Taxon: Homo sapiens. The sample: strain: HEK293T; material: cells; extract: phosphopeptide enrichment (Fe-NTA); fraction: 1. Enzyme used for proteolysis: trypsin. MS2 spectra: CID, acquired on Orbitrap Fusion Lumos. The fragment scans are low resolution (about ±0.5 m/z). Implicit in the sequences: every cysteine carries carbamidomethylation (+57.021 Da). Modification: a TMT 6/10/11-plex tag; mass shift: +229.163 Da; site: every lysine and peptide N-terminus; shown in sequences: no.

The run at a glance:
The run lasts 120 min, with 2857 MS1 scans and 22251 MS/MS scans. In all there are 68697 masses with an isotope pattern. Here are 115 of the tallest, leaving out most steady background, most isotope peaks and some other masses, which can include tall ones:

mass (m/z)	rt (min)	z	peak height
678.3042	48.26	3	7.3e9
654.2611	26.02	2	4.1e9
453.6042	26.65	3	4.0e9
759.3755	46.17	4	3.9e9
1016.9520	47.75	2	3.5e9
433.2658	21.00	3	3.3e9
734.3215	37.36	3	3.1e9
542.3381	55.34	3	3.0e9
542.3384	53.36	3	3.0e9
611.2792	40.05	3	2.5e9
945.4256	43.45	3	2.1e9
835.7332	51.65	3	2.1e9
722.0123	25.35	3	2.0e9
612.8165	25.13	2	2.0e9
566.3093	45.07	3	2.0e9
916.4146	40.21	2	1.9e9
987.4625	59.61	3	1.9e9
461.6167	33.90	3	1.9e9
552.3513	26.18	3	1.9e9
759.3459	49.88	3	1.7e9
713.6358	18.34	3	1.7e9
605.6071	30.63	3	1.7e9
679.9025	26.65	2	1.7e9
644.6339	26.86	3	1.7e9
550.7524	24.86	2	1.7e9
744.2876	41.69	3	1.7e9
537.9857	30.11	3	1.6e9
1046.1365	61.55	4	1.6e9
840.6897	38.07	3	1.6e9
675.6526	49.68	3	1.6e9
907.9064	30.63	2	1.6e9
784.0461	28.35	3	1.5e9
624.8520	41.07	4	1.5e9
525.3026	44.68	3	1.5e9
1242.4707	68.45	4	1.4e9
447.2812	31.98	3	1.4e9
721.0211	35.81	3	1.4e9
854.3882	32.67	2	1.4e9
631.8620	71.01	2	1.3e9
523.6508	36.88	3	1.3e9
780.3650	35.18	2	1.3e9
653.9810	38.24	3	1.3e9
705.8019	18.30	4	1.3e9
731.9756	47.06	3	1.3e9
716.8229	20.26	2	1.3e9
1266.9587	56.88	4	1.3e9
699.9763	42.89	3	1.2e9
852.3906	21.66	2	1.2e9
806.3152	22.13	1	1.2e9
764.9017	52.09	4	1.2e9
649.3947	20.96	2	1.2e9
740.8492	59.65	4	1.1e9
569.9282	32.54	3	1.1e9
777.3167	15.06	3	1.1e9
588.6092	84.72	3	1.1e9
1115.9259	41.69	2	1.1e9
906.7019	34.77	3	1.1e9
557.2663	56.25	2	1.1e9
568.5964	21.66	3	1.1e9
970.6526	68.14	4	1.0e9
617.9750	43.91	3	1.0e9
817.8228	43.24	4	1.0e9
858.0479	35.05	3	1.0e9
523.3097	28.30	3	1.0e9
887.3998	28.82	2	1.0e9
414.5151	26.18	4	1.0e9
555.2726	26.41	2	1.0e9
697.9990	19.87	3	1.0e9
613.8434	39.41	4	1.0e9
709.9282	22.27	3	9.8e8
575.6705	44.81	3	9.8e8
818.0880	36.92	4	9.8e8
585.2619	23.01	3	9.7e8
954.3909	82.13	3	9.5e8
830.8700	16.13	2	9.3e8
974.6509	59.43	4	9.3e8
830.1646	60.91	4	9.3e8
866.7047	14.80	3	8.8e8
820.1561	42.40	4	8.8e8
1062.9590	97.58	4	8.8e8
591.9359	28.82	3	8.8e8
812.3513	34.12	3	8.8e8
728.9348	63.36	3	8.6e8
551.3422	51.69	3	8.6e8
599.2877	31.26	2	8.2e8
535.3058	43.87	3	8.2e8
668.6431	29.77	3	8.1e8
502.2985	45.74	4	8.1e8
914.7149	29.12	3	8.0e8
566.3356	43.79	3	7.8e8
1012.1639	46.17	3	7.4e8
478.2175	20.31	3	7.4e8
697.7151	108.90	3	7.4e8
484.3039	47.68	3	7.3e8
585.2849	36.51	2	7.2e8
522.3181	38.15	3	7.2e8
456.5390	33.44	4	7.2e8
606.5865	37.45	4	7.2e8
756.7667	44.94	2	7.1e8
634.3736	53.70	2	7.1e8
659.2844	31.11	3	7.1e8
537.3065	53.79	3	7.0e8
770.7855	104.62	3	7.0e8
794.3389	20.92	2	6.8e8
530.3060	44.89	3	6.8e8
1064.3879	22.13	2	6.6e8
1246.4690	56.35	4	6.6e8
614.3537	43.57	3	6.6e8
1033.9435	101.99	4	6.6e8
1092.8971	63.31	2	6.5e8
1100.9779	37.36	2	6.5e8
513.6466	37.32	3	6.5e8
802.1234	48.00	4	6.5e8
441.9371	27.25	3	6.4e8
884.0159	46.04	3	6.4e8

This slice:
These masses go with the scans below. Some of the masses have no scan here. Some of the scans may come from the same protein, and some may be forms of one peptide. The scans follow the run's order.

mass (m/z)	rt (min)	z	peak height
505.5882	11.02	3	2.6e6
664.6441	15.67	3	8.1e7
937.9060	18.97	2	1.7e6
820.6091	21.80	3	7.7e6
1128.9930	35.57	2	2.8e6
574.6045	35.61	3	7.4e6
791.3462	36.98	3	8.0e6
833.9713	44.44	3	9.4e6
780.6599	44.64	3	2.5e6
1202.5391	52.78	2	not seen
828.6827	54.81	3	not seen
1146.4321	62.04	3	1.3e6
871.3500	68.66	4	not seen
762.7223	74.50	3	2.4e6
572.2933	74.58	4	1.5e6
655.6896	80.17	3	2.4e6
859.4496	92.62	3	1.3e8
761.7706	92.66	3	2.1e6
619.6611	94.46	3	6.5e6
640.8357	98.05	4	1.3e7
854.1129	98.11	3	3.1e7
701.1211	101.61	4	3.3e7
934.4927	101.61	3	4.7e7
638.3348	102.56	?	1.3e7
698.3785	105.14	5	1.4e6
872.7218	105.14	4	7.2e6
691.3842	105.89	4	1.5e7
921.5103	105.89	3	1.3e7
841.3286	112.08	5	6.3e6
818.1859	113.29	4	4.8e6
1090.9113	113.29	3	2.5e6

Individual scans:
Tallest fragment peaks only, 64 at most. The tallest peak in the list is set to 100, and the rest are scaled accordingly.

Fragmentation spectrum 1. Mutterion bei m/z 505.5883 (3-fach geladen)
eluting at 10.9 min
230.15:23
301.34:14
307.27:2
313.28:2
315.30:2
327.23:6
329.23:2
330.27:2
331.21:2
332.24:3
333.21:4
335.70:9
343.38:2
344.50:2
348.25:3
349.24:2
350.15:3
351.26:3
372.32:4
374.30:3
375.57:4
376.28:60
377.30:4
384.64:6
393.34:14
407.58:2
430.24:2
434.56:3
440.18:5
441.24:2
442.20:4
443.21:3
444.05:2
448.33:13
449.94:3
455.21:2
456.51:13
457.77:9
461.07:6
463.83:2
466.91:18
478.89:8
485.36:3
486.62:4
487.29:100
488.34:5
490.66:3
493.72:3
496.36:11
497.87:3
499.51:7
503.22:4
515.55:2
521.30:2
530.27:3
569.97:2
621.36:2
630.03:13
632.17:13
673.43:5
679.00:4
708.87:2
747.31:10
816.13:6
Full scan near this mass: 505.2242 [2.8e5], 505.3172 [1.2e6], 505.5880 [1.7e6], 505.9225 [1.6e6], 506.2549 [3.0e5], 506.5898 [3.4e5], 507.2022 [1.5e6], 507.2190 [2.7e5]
Match: EQNET(ph)DIK (prob. 0.55)
Peaks accounted for: y1 (376.28), y4++ (393.34), y5++ (457.77), b2 (487.29), b3++ (301.34), b5++ (456.51), a1 (331.21), y1 isotope (377.30), b2 isotope (488.34)

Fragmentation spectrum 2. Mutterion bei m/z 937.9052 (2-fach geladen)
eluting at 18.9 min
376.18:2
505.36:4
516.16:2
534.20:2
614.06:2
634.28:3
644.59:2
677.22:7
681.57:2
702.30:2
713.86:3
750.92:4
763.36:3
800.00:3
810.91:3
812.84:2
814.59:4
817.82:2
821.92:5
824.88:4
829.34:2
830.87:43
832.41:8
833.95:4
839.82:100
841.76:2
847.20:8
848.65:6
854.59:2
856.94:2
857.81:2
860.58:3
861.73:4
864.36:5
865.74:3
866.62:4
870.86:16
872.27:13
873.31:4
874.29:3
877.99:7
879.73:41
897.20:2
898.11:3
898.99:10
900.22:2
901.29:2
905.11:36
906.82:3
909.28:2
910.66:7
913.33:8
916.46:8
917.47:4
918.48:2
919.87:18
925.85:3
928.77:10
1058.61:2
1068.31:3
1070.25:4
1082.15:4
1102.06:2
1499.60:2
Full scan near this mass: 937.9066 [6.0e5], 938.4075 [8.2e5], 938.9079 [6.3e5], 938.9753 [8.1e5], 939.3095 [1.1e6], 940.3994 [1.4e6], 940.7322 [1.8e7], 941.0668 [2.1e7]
Match: STTSAS(ph)TS(ph)EEEK (prob. 0.30); alternatively S(ph)TTSASTS(ph)EEEK (prob. 0.15); alternatively STTS(ph)ASTS(ph)EEEK (prob. 0.10); alternatively STTSAST(ph)S(ph)EEEK (prob. 0.10)
Peaks accounted for (top candidate): y1 (376.18), y2 (505.36), y3 (634.28), y4 (763.36), b5 (677.22), b11 (1499.60), y5-H3PO4 (832.41), y5-NH3 (913.33), precursor-H2O++ (928.77)

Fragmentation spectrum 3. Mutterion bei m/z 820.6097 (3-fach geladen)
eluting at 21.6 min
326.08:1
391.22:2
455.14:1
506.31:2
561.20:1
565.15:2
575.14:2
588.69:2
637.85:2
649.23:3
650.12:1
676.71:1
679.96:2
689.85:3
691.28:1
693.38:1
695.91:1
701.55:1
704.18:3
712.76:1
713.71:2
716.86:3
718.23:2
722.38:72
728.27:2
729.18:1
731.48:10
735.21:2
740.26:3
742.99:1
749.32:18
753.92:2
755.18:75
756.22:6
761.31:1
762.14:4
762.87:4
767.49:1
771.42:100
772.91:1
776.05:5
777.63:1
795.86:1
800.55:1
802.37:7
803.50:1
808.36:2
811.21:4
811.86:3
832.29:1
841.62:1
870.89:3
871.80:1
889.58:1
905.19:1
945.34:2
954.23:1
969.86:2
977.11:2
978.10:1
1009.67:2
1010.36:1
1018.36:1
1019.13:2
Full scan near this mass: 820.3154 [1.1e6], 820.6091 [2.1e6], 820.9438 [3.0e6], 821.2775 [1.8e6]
Match: unassigned

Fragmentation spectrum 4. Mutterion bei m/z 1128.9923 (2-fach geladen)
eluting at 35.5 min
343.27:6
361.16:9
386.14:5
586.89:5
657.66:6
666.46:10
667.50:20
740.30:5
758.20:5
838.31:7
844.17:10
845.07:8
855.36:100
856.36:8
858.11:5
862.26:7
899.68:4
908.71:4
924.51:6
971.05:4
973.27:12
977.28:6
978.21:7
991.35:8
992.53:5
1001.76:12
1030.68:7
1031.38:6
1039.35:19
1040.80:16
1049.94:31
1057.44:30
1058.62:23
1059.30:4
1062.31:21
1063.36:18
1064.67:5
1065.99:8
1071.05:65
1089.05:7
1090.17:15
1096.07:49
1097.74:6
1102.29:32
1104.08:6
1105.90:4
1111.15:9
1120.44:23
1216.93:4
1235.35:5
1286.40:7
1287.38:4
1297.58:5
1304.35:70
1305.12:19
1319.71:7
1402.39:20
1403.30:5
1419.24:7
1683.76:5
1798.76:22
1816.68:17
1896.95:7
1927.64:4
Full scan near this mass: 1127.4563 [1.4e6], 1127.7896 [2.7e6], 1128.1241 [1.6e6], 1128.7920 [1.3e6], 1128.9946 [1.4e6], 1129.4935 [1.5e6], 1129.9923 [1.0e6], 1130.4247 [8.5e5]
Match: RQLLDS(ph)DEEQEEDEGR (prob. 0.99)
Peaks accounted for: y3 (361.16), y7 (862.26), y8 (991.35), y10 (1235.35), y11 (1402.39), b1 (386.14), b4 (740.30), b5 (855.36), b13 (1896.95), y3-H2O (343.27), y7-H2O (844.17), y8-H2O (973.27), y11-H3PO4 (1304.35), b5-NH3 (838.31), b6-H3PO4 (924.51), b7-H3PO4 (1039.35), b9-H3PO4 (1297.58), b12-H3PO4 (1683.76), b13-H3PO4 (1798.76), b14-H3PO4 (1927.64), y9 or b7-NH3 (1120.44), b5 isotope (856.36), y8 isotope (992.53), y11 isotope (1403.30)

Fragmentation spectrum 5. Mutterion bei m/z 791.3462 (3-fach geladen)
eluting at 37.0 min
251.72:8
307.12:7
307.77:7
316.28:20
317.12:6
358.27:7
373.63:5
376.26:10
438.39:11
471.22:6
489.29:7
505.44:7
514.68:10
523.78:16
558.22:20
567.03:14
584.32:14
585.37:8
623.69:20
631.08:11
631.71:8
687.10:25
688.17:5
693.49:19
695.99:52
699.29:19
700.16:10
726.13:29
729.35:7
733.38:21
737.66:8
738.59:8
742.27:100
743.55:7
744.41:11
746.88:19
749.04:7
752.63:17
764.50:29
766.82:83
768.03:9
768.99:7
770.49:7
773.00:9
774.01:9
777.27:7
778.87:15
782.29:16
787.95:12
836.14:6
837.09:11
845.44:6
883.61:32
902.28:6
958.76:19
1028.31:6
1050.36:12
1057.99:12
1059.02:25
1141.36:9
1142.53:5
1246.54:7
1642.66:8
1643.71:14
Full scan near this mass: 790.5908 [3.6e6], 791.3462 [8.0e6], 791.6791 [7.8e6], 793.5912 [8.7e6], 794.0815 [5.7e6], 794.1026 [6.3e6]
Match: QLLDS(ph)DEEQEEDEGRNR picked at isotope +1 (prob. 0.98)
Peaks accounted for: y4++ (251.72), y5++ (316.28), y6++ (373.63), y7++ (438.39), y9++ (567.03), y10++ (631.71), y11++ (695.99), y13++ (837.09), b1 (358.27), b2 (471.22), b3 (584.32), b4 (699.29), b10++ (749.04), y6-NH3 (729.35), y12-H2O++ (744.41), y13-H3PO4++ (787.95), y14-H3PO4++ (845.44), y15-H3PO4++ (902.28), y16-H3PO4++ (958.76), b6-H3PO4 (883.61), b11-H3PO4++ (764.50), b12-H3PO4 (1642.66), b16-H3PO4++ (1050.36), b4 isotope (700.16)

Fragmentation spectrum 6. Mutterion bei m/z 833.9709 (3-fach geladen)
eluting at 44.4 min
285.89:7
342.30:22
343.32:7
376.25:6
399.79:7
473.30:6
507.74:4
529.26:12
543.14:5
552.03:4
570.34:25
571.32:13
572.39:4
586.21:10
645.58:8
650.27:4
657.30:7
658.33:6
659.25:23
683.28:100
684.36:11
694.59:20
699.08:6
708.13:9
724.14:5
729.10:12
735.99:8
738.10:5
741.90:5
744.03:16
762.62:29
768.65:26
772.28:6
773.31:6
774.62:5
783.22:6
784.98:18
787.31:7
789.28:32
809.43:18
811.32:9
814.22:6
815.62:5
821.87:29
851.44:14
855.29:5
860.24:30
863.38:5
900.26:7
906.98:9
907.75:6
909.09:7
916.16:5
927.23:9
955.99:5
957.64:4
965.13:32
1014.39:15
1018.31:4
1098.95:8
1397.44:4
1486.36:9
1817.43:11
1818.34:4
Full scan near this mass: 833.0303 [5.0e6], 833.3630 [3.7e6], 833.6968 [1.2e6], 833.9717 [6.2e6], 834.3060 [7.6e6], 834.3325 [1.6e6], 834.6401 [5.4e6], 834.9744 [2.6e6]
Match: LPS(ph)DT(ph)DDS(ph)DASEDPGPGAER (prob. 0.95)
Peaks accounted for: y5 (529.26), y6 (586.21), y7 (683.28), y7++ (342.30), y8++ (399.79), y9 (927.23), y10 (1014.39), y10++ (507.74), y11++ (543.14), y14++ (741.90), b6 (1018.31), b9++ (708.13), b10 (1486.36), b10++ (744.03), b11++ (787.31), b13 (1817.43), b18++ (1098.95), b9-H2O (1397.44), b9-H3PO4++ (659.25), b10-H3PO4++ (694.59), b11-H3PO4++ (738.10), b13-H3PO4++ (860.24), b13-H2O++ (900.26), b13 isotope (1818.34)

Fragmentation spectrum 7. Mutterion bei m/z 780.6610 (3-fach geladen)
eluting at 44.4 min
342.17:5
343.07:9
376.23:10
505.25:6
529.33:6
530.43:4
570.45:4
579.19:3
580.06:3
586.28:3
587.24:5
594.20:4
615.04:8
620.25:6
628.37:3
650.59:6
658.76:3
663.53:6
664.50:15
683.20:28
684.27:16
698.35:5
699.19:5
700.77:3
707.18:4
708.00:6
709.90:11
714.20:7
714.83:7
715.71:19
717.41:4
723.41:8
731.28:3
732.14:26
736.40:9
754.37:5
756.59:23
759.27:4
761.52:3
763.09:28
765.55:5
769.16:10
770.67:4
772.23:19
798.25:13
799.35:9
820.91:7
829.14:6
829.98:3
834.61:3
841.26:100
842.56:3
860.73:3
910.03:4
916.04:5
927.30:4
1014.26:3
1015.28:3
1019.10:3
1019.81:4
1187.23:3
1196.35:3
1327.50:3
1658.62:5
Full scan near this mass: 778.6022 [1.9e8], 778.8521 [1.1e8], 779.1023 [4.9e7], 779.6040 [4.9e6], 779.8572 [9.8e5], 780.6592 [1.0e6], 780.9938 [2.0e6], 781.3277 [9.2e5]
Match: LPSDTDDS(ph)DASEDPGPGAER (prob. 0.40); alternatively LPS(ph)DTDDSDASEDPGPGAER (prob. 0.30); alternatively LPSDT(ph)DDSDASEDPGPGAER (prob. 0.15)
Peaks accounted for (top candidate): y5 (529.33), y6 (586.28), y7 (683.20), y7++ (342.17), y8 (798.25), y9 (927.30), y10 (1014.26), b1 (343.07), b11++ (707.18), b12++ (772.23), b11-H2O++ (698.35), b12-H2O++ or b12-NH3++ (763.09)

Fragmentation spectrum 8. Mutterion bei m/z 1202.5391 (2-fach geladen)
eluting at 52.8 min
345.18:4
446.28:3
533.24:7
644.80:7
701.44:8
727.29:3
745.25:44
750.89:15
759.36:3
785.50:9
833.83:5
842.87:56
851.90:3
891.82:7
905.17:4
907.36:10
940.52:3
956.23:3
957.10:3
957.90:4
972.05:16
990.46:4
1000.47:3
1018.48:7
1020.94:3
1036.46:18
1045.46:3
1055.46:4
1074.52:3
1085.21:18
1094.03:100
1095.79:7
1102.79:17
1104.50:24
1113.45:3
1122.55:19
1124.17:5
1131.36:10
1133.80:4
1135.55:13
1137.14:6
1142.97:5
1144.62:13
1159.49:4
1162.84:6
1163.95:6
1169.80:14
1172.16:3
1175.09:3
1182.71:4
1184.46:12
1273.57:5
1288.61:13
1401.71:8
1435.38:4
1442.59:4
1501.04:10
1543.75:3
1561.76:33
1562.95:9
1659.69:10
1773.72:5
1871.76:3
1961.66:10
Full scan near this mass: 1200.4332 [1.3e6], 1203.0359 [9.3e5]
Match: DTSPDKGELVS(ph)DEEEDT (prob. 0.99)
Peaks accounted for: y12 (1659.69), y14 (1871.76), b1 (345.18), b2 (446.28), b3 (533.24), b5 (745.25), b6 (1102.79), b7 (1159.49), b8 (1288.61), b9 (1401.71), b9++ (701.44), b10 (1501.04), b10++ (750.89), y8-H3PO4 (905.17), y9-H3PO4 (1018.48), y12-H3PO4 (1561.76), y14-H3PO4 (1773.72), y16-H3PO4 (1961.66), b5-H2O (727.29), b11-H3PO4++ (785.50), b12-H3PO4++ (842.87), b13-H3PO4++ (907.36), b14-H3PO4++ (972.05), b15-H3PO4++ (1036.46), b16-H3PO4++ (1094.03), a6 (1074.52), y12-H3PO4 isotope (1562.95)

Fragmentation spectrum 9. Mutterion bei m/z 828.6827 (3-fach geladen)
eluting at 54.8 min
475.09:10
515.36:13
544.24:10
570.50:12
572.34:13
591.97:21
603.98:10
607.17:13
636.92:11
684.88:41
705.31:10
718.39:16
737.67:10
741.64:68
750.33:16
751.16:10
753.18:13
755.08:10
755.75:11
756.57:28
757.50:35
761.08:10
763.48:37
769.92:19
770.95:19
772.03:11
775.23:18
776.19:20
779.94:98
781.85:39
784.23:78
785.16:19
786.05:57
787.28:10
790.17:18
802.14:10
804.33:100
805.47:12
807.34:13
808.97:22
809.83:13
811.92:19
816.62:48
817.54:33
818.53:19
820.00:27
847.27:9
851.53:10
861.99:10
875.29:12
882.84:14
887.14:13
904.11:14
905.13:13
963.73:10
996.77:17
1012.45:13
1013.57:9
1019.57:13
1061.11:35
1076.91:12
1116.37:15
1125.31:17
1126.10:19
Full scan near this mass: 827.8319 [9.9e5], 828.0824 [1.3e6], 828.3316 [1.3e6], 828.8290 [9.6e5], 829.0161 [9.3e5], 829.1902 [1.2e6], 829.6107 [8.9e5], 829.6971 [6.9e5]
Match: DTS(ph)PDKGELVS(ph)DEEEDT (prob. 0.85); alternatively DT(ph)SPDKGELVS(ph)DEEEDT (prob. 0.10)
Peaks accounted for (top candidate): y7 (904.11), y9 (1116.37), b6++ (591.97), b8++ (684.88), b9++ (741.64), b13++ (996.77), b14++ (1061.11), b3-H3PO4 (515.36), b5-H2O (807.34), b10-H2O++ or y12-H3PO4++ (781.85)

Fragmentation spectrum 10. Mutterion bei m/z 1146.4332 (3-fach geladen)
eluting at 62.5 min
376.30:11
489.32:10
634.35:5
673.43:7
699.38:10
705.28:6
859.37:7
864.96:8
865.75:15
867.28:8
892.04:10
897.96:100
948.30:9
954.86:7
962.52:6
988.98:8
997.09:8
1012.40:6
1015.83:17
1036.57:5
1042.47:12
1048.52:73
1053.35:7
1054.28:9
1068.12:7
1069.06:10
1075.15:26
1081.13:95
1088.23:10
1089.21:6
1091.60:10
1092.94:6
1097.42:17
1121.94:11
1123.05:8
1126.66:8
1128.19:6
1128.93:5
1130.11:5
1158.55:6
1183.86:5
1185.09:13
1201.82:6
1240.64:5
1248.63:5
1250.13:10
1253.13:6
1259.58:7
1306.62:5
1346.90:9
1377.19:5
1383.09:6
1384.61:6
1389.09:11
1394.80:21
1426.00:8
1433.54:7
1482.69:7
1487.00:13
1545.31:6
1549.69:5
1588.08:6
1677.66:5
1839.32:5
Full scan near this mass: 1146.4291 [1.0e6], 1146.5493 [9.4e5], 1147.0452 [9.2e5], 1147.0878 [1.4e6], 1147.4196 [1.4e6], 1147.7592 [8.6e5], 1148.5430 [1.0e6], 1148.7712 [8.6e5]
Match: EDS(ph)T(ph)S(ph)ES(ph)EDDSRDESQESSDALLK (prob. 0.50)
Peaks accounted for: y1 (376.30), y2 (489.32), y4 (673.43), y7 (962.52), y8 (1091.60), y10 (1306.62), y14++ (897.96), y15++ (954.86), y16++ (1012.40), b20++ (1383.09), y17-H2O++ (1068.12), y20-H3PO4++ (1259.58), y22-H3PO4++ (1433.54), b22-H3PO4++ (1426.00)

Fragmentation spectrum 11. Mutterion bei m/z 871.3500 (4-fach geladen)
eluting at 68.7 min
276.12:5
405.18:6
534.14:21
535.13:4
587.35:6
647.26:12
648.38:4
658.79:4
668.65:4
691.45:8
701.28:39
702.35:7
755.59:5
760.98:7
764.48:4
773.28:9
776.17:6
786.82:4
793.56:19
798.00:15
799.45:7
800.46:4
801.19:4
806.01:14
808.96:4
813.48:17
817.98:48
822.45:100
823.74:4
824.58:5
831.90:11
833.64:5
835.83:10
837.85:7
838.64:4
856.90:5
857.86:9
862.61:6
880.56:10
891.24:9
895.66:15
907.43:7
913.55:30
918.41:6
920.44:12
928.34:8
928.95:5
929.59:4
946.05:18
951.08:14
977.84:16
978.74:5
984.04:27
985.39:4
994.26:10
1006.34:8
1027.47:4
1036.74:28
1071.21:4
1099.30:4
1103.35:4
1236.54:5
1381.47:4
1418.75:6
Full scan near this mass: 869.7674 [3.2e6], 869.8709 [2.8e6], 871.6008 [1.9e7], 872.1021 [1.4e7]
Match: no peptide assigned

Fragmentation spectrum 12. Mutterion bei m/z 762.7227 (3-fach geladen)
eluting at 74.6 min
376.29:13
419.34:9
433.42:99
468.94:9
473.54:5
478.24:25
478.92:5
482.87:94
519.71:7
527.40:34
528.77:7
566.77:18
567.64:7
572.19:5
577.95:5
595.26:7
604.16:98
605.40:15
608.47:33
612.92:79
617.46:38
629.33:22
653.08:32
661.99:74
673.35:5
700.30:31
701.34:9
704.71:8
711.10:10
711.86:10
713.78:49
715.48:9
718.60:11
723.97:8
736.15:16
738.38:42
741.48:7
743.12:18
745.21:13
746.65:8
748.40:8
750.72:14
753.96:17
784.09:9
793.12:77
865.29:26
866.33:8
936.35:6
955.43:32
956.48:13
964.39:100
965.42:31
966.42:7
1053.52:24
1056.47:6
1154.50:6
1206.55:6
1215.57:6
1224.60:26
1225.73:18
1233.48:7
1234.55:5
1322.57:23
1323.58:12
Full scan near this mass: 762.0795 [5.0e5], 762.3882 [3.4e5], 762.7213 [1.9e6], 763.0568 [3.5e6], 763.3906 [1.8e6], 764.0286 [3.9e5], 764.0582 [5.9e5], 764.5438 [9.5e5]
Match: GPGMGVHVPATPQGS(ph)PMK (prob. 0.99)
Peaks accounted for: y1 (376.29), y3 (604.16), y7 (1053.52), y7++ (527.40), y8 (1154.50), y8++ (577.95), y10 (1322.57), y10++ (661.99), b4 (572.19), b5 (629.33), b7 (865.29), b7++ (433.42), b8 (964.39), b8++ (482.87), b10++ (566.77), b11 (1233.48), b11++ (617.46), y4-H3PO4 (673.35), y7-H3PO4 (955.43), y7-H3PO4++ (478.24), y8-H3PO4 (1056.47), y8-H3PO4++ (528.77), y10-H3PO4 (1224.60), b11-H2O (1215.57), b11-H2O++ (608.47), b15-H3PO4++ (793.12), y10-H3PO4++ or y9++ (612.92), b7 isotope (866.33), b8 isotope (965.42), y10-H3PO4 isotope (1225.73), b11 isotope (1234.55), y10 isotope (1323.58)

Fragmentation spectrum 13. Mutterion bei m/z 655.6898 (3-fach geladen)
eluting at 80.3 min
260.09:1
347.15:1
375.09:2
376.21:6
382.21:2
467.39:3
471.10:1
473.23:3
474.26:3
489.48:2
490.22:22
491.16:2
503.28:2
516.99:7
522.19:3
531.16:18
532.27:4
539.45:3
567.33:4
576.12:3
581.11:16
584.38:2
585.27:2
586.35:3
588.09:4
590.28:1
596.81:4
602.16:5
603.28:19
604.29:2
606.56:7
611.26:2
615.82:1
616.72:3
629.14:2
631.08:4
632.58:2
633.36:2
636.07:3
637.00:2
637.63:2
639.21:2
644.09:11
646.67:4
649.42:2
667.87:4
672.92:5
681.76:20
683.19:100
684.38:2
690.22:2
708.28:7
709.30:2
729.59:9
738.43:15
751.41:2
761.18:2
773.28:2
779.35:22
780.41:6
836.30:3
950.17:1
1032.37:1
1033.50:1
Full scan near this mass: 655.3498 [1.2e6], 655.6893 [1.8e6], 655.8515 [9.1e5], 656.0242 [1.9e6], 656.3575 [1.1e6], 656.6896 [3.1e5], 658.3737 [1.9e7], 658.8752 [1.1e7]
Match: IS(ph)PTAGNQNGLLNK (prob. 0.95)
Peaks accounted for: y1 (376.21), y2 (490.22), y3 (603.28), b4 (708.28), b5 (779.35), b6 (836.30), b9++ (596.81), b11++ (681.76), y2-NH3 (473.23), y3-NH3 (586.35), b12-H2O++ (729.59), b8-H2O++ or b8-NH3++ (531.16), b12++ or b6-H3PO4 (738.43), y2 isotope (491.16), y3 isotope (604.29), b4 isotope (709.30), b5 isotope (780.41)

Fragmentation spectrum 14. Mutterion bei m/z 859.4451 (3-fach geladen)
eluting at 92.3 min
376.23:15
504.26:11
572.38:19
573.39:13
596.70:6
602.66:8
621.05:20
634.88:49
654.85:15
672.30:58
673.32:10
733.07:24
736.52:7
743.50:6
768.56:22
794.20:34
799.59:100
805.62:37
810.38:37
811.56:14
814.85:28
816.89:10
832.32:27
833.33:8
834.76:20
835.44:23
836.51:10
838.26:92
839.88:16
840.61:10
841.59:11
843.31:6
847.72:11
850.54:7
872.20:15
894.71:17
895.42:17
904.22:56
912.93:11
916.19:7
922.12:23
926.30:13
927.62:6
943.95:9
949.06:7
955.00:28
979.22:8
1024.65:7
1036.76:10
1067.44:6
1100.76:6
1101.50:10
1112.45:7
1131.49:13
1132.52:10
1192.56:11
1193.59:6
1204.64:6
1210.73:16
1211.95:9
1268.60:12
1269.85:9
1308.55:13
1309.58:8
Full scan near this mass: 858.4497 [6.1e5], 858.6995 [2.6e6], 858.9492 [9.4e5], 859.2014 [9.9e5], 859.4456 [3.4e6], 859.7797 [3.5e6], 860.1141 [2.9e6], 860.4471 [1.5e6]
Match: LGELTM(ox)QLHPVADSS(ph)PAGAK (prob. 0.95); alternatively LGELTM(ox)QLHPVADS(ph)SPAGAK (prob. 0.05)
Peaks accounted for (top candidate): y1 (376.23), y3 (504.26), y5 (672.30), y7 (926.30), y9 (1112.45), y11 (1308.55), y11++ (654.85), y17++ (1024.65), b5 (743.50), b8 (1131.49), b9 (1268.60), b9++ (634.88), b11++ (733.07), b12++ (768.56), b19++ (1101.50), y11-H3PO4 (1210.73), b13-H2O++ (816.89), b15-H3PO4++ (904.22), b15-H2O++ (943.95), y5 isotope (673.32), b8 isotope (1132.52), y11 isotope (1309.58)

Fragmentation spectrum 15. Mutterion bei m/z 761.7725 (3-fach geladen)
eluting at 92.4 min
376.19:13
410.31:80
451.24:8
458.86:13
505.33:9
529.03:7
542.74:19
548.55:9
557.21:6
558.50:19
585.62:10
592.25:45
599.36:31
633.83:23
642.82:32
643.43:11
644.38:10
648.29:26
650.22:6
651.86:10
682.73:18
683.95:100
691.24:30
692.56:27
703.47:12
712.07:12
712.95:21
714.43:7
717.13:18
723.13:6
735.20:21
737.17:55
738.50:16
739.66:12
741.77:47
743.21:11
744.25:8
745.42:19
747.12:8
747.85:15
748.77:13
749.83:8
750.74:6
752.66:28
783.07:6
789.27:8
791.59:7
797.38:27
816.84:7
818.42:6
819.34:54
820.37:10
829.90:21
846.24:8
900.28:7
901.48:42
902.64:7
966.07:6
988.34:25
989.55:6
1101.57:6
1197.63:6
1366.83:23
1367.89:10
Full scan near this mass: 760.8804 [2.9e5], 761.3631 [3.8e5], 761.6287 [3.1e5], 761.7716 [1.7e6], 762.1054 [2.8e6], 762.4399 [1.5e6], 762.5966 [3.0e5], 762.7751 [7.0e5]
Match: KYS(ph)PPAISPLVSEK (prob. 0.99)
Peaks accounted for: y1 (376.19), y2 (505.33), y3 (592.25), y4 (691.24), y6 (901.48), y6++ (451.24), y7 (988.34), y8 (1101.57), y11 (1366.83), y11++ (683.95), b7++ (648.29), b11++ (846.24), b3-H3PO4 (819.34), b3-NH3 (900.28), b3-H3PO4++ (410.31), b4-H3PO4++ (458.86), b7-H3PO4 (1197.63), b7-H3PO4++ (599.36), b8-H3PO4++ (642.82), b10-H3PO4++ (747.85), b11-H3PO4++ or b10++ (797.38), b3-H3PO4 isotope (820.37), y6 isotope (902.64), y11 isotope (1367.89)

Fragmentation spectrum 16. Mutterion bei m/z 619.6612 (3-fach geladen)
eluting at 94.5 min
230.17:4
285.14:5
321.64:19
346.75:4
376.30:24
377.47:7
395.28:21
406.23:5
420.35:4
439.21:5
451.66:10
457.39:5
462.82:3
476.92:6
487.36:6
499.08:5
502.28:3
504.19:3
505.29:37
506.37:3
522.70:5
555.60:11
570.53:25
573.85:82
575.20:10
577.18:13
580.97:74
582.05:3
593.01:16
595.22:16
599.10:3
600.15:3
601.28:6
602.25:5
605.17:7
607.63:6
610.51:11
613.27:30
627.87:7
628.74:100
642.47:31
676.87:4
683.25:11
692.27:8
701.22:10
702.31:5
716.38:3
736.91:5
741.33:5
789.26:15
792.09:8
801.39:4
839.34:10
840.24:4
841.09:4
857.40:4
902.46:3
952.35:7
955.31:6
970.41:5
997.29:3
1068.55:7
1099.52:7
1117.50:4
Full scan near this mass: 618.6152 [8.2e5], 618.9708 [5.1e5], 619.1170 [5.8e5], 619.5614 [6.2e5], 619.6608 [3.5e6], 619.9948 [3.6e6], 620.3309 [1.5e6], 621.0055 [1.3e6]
Match: NLSS(ph)PFIFHEK (prob. 0.80); alternatively NLS(ph)SPFIFHEK (prob. 0.15)
Peaks accounted for (top candidate): y1 (376.30), y2 (505.29), y3 (642.47), y3++ (321.64), y4 (789.26), y4++ (395.28), y5 (902.46), y5++ (451.66), y7++ (573.85), y9++ (701.22), b2 (457.39), b6 (955.31), b7 (1068.55), b9++ (676.87), b10++ (741.33), y2-H2O (487.36), b4-H3PO4 (613.27), b6-H3PO4 (857.40), b9-H3PO4++ (627.87), a4 (683.25), y1 isotope (377.47), y2 isotope (506.37)

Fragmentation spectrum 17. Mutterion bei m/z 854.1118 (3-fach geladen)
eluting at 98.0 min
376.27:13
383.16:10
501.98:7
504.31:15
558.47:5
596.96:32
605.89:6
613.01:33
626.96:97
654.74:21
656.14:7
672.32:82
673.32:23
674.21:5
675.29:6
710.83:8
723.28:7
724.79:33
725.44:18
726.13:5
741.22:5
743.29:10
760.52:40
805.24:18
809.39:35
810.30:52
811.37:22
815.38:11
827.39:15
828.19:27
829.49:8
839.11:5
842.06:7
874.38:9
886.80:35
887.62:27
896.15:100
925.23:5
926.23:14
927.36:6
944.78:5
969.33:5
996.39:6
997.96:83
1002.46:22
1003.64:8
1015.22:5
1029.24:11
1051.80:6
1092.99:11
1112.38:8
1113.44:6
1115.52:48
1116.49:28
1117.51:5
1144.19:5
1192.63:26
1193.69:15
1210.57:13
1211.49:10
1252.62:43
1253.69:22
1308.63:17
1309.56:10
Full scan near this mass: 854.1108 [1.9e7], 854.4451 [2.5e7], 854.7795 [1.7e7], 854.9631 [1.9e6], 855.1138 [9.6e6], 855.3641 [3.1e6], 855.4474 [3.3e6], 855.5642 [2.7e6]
Compared with scan 14, this peptide measures about 16.00 Da lighter. The peaks in common include scan 14's b5, y1, y3, y5, y7, y9, y11 and y11++. Moved by the same mass, divided by the ion's charge: that scan's b8 to 1115.52, b9 to 1252.62, b9++ to 626.96, b11++ to 724.79, b12++ to 760.52.
Match: LGELTMQLHPVADSS(ph)PAGAK (prob. 0.90); alternatively LGELTMQLHPVADS(ph)SPAGAK (prob. 0.05)
Peaks accounted for (top candidate): y1 (376.27), y3 (504.31), y5 (672.32), y7 (926.23), y9 (1112.38), y11 (1308.63), y11++ (654.74), y12++ (723.28), b5 (743.29), b6 (874.38), b7 (1002.46), b8 (1115.52), b9 (1252.62), b9++ (626.96), b10++ (675.29), b11++ (724.79), b12++ (760.52), b17++ (1029.24), b19++ (1092.99), y6-H3PO4 (741.22), y11-H3PO4 (1210.57), y11-H3PO4++ (605.89), b15-H3PO4++ (896.15), b13-H2O++ or b13-NH3++ (809.39), y5 isotope (673.32), y7 isotope (927.36), b7 isotope (1003.64), b8 isotope (1116.49), b9 isotope (1253.69), y11 isotope (1309.56)

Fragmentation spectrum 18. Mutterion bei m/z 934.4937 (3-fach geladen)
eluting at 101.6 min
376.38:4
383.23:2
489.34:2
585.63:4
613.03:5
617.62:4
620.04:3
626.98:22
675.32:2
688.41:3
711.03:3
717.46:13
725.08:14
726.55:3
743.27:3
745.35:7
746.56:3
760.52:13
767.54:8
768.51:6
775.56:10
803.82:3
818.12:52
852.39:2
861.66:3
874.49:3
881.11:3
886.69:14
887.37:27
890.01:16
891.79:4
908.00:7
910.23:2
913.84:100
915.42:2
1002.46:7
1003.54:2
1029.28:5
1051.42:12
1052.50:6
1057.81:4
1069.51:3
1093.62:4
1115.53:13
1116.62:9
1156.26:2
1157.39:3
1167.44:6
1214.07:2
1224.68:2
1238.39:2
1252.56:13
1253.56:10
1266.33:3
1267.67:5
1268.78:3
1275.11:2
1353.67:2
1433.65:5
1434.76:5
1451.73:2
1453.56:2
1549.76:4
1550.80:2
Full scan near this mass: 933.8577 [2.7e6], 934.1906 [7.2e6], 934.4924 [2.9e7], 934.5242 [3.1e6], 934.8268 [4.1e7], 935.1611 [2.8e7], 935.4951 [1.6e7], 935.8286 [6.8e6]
Match: LGELTMQLHPVADSS(ph)PAGAQIK (prob. 0.85); alternatively LGELTMQLHPVADS(ph)SPAGAQIK (prob. 0.10)
Peaks accounted for (top candidate): y2 (489.34), y4 (688.41), y5 (745.35), y9 (1167.44), y11 (1353.67), y13 (1549.76), y13++ (775.56), b5 (743.27), b6 (874.49), b7 (1002.46), b8 (1115.53), b9 (1252.56), b9++ (626.98), b11++ (725.08), b12++ (760.52), b13++ (818.12), y9-H3PO4 (1069.51), y13-H3PO4 (1451.73), y16-H3PO4++ (915.42), b14-H2O++ (852.39), b7 isotope (1003.54), b8 isotope (1116.62), b9 isotope (1253.56), y13 isotope (1550.80)

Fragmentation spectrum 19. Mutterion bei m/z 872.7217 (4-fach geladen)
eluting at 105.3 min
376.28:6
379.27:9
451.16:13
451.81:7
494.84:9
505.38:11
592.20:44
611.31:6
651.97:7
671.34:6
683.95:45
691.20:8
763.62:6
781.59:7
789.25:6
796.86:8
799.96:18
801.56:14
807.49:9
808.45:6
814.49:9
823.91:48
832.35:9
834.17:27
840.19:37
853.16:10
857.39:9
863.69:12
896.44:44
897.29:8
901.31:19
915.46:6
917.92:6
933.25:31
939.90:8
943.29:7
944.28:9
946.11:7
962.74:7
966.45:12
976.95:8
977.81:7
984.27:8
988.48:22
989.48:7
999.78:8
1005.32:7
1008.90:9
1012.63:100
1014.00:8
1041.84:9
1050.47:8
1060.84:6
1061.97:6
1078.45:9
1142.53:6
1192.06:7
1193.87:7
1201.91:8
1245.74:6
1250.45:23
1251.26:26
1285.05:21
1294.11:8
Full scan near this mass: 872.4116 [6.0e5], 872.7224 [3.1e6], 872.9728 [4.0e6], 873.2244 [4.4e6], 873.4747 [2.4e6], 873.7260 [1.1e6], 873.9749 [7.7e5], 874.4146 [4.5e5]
Against scan 15, this peptide measures about 1204.56 Da heavier. Shared peaks include scan 15's y1, y2, y3, y4, y6, y6++, y7 and y11++. Moved by the same mass, divided by the ion's charge: scan 15's b7++ to 1250.45 (b19++ here).
Match: PSSSSPVAYVETKYS(ph)PPAISPLVSEK (prob. 0.85); alternatively PSSSS(ph)PVAYVETKYSPPAISPLVSEK (prob. 0.05)
Peaks accounted for (top candidate): y1 (376.28), y2 (505.38), y3 (592.20), y4 (691.20), y6 (901.31), y6++ (451.16), y7 (988.48), y7++ (494.84), y11++ (683.95), y15++ (1078.45), y16++ (1142.53), y17++ (1192.06), b13++ (896.44), b19++ (1250.45), y13-H3PO4++ (799.96), b15-H3PO4++ (1012.63), b16-H3PO4++ (1060.84), b19-H3PO4++ (1201.91), b20-H2O++ (1285.05), y7 isotope (989.48)

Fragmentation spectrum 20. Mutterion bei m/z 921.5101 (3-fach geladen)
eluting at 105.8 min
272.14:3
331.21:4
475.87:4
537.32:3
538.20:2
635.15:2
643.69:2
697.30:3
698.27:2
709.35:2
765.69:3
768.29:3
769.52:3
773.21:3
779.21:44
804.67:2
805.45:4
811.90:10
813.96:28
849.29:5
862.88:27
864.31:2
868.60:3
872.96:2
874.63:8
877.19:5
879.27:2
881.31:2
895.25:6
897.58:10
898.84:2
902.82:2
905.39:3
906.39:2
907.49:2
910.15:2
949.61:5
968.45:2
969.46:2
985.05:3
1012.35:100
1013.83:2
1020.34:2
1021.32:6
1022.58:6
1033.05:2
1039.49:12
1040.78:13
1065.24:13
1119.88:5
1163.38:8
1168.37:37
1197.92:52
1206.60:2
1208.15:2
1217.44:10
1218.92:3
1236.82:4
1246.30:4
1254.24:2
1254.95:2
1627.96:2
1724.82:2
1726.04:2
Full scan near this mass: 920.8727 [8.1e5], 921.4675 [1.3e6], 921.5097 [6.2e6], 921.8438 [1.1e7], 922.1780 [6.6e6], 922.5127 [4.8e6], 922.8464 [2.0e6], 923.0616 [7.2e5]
Match: TPPTAALSAPPPLISTLGGRPVS(ph)PR (prob. 0.99)
Peaks accounted for: y2 (272.14), y5 (635.15), y8 (905.39), y11 (1206.60), y16++ (862.88), y17++ (897.58), y23++ (1168.37), y24+++ (811.90), b1 (331.21), b5 (697.30), b6 (768.29), b8 (968.45), b9 (1039.49), b16++ (872.96), y5-H3PO4 (537.32), y17-H3PO4++ (849.29), b14++ or y23+++ (779.21)

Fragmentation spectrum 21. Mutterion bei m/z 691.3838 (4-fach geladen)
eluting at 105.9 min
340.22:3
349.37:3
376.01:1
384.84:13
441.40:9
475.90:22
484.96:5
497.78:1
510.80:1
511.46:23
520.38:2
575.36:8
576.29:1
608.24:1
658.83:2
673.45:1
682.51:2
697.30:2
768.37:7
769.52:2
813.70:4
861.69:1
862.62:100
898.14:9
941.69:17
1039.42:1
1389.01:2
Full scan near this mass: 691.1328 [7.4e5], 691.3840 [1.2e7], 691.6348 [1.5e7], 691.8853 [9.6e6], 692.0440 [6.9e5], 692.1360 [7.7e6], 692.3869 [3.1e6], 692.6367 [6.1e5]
Same neutral mass as scan 20, in a different charge state and at about the same time. Recurring here: that scan's b5, b6 and y16++.
Match: TPPTAALSAPPPLISTLGGRPVS(ph)PR (prob. 0.90)
Peaks accounted for: y16++ (862.62), y16+++ (575.36), y17++ (898.14), y18++ (941.69), b5 (697.30), b5++ (349.37), b6 (768.37), b6++ (384.84), b7++ (441.40), b8++ (484.96), y10-H3PO4++ (511.46), b6 isotope (769.52)

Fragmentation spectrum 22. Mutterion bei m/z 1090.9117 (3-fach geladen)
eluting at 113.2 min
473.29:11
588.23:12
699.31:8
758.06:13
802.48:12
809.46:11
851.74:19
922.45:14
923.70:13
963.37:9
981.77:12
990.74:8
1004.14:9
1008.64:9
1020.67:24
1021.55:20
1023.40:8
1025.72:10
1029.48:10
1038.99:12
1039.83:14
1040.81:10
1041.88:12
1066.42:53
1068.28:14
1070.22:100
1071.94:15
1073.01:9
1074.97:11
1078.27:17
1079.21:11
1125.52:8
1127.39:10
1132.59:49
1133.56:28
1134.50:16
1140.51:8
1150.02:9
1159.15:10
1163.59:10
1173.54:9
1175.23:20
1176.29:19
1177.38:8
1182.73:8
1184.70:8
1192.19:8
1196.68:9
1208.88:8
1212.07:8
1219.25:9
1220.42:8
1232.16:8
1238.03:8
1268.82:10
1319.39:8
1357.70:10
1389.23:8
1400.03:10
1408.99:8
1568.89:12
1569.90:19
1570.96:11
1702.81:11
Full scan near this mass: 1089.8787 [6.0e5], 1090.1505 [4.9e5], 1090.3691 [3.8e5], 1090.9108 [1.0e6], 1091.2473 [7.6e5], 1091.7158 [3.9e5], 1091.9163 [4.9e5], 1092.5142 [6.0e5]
Match: HLLTDLPLPPELPGGDLSPPDS(ph)PEPK picked at isotope +1 (prob. 0.85); alternatively HLLTDLPLPPELPGGDLS(ph)PPDSPEPK picked at isotope +1 (prob. 0.15)
Peaks accounted for (top candidate): y2 (473.29), y4 (699.31), y7 (1078.27), y8++ (588.23), y14++ (851.74), b5 (809.46), b6 (922.45), b8 (1132.59), b12 (1568.89), b18-H2O++ (1038.99), y6-H2O or y16-H2O++ (963.37), y18-H3PO4++ or y17++ (1020.67), y7 isotope (1079.21), b8 isotope (1133.56)

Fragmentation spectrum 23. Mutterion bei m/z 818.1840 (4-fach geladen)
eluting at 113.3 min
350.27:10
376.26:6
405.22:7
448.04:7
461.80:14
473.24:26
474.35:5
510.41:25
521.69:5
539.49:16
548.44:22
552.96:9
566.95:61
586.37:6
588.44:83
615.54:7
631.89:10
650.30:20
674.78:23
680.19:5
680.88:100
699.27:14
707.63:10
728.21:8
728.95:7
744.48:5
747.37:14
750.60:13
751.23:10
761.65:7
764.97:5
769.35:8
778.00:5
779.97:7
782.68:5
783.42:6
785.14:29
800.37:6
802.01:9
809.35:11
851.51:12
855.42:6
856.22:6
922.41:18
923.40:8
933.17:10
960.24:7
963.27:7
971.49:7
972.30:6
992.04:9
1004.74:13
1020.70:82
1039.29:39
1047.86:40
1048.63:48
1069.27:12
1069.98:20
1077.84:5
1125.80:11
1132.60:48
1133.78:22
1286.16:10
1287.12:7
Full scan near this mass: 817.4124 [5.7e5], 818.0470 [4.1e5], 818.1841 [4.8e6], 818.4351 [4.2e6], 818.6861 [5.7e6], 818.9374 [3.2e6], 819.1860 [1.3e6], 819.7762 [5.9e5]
Match: HLLTDLPLPPELPGGDLSPPDS(ph)PEPK (prob. 0.90); alternatively HLLTDLPLPPELPGGDLS(ph)PPDSPEPK (prob. 0.10)
Peaks accounted for (top candidate): y1 (376.26), y2 (473.24), y4 (699.27), y4++ (350.27), y8++ (588.44), y9++ (631.89), y14++ (851.51), y18++ (1069.98), b5 (809.35), b5++ (405.22), b6 (922.41), b6++ (461.80), b7++ (510.41), b8 (1132.60), b8++ (566.95), b9++ (615.54), b12++ (785.14), b17++ (1004.74), b18++ (1047.86), b22++ (1286.16), b18-H2O++ (1039.29), y8-H3PO4++ or y7++ (539.49), y17++ or y18-H3PO4++ (1020.70), y19++ or y20-H3PO4++ (1125.80), y2 isotope (474.35), b6 isotope (923.40), b8 isotope (1133.78)

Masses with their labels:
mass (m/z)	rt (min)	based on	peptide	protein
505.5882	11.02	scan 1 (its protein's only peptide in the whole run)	EQNET(ph)DIK (uncertain)	MAP3K13, if the peptide is right (rests on one peptide)
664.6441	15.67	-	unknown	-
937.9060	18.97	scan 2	STTSAS(ph)TS(ph)EEEK (only a guess)	NKAP, if the peptide is right
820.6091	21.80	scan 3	unknown	-
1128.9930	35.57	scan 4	RQLLDS(ph)DEEQEEDEGR	TIMELESS
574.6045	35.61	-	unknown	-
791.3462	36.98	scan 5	QLLDS(ph)DEEQEEDEGRNR picked at isotope +1	TIMELESS
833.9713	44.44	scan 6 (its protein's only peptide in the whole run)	LPS(ph)DT(ph)DDS(ph)DASEDPGPGAER	TSR3 (rests on one peptide)
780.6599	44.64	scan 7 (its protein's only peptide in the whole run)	LPSDTDDS(ph)DASEDPGPGAER (site uncertain)	TSR3 (rests on one peptide)
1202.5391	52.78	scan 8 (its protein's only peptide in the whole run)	DTSPDKGELVS(ph)DEEEDT	TBC1D2B (rests on one peptide)
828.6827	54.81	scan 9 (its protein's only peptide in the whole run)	DTS(ph)PDKGELVS(ph)DEEEDT (site uncertain)	TBC1D2B (rests on one peptide)
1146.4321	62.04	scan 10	EDS(ph)T(ph)S(ph)ES(ph)EDDSRDESQESSDALLK (uncertain)	CDCA7L, if the peptide is right
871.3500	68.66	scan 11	unknown	-
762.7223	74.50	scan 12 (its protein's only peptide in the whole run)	GPGMGVHVPATPQGS(ph)PMK	TBCEL (rests on one peptide)
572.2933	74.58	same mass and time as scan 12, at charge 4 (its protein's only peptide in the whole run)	GPGMGVHVPATPQGS(ph)PMK	TBCEL (rests on one peptide)
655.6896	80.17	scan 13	IS(ph)PTAGNQNGLLNK	AUTS2
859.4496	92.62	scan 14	LGELTM(ox)QLHPVADSS(ph)PAGAK (site uncertain)	BACC1
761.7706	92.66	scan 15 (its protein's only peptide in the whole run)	KYS(ph)PPAISPLVSEK	USP10 (rests on one peptide)
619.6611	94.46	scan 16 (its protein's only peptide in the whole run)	NLSS(ph)PFIFHEK (site uncertain)	SLC7A2 (rests on one peptide)
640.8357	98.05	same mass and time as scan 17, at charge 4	LGELTMQLHPVADSS(ph)PAGAK (site uncertain)	BACC1
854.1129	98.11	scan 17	LGELTMQLHPVADSS(ph)PAGAK (site uncertain)	BACC1
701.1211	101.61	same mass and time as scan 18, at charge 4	LGELTMQLHPVADSS(ph)PAGAQIK (site uncertain)	a variant or close relative of BACC1
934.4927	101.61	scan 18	LGELTMQLHPVADSS(ph)PAGAQIK (site uncertain)	a variant or close relative of BACC1
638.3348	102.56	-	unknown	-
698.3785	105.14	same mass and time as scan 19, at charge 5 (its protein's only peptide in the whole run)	PSSSSPVAYVETKYS(ph)PPAISPLVSEK (site uncertain)	USP10 (rests on one peptide)
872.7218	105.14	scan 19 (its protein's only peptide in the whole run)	PSSSSPVAYVETKYS(ph)PPAISPLVSEK (site uncertain)	USP10 (rests on one peptide)
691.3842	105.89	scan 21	TPPTAALSAPPPLISTLGGRPVS(ph)PR	AUTS2
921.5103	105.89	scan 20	TPPTAALSAPPPLISTLGGRPVS(ph)PR	AUTS2
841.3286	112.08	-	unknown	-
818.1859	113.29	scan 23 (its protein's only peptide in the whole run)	HLLTDLPLPPELPGGDLSPPDS(ph)PEPK (site uncertain)	CDK12 (rests on one peptide)
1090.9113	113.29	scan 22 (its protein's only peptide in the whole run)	HLLTDLPLPPELPGGDLSPPDS(ph)PEPK picked at isotope +1 (site uncertain)	CDK12 (rests on one peptide)

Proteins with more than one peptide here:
- Scans 4 and 5: 2 peptides of Protein timeless homolog (TIMELESS, Q9UNS1). These scans cover residues 1168-1185 of its 1208 residues.
- Scans 13, 20 and 21: 2 peptides of Autism susceptibility gene 2 protein (AUTS2, Q8WXX7). These scans cover residues 1197-1235 of its 1259 residues.
- Scans 14, 17 and 18: 2 peptides of BPTF-associated chromatin complex component 1 (BACC1, Q8IXM2) or of its close relatives.
- Scans 15 and 19: 2 peptides of Ubiquitin carboxyl-terminal hydrolase 10 (USP10, Q14694). These scans cover residues 351-376 of its 798 residues.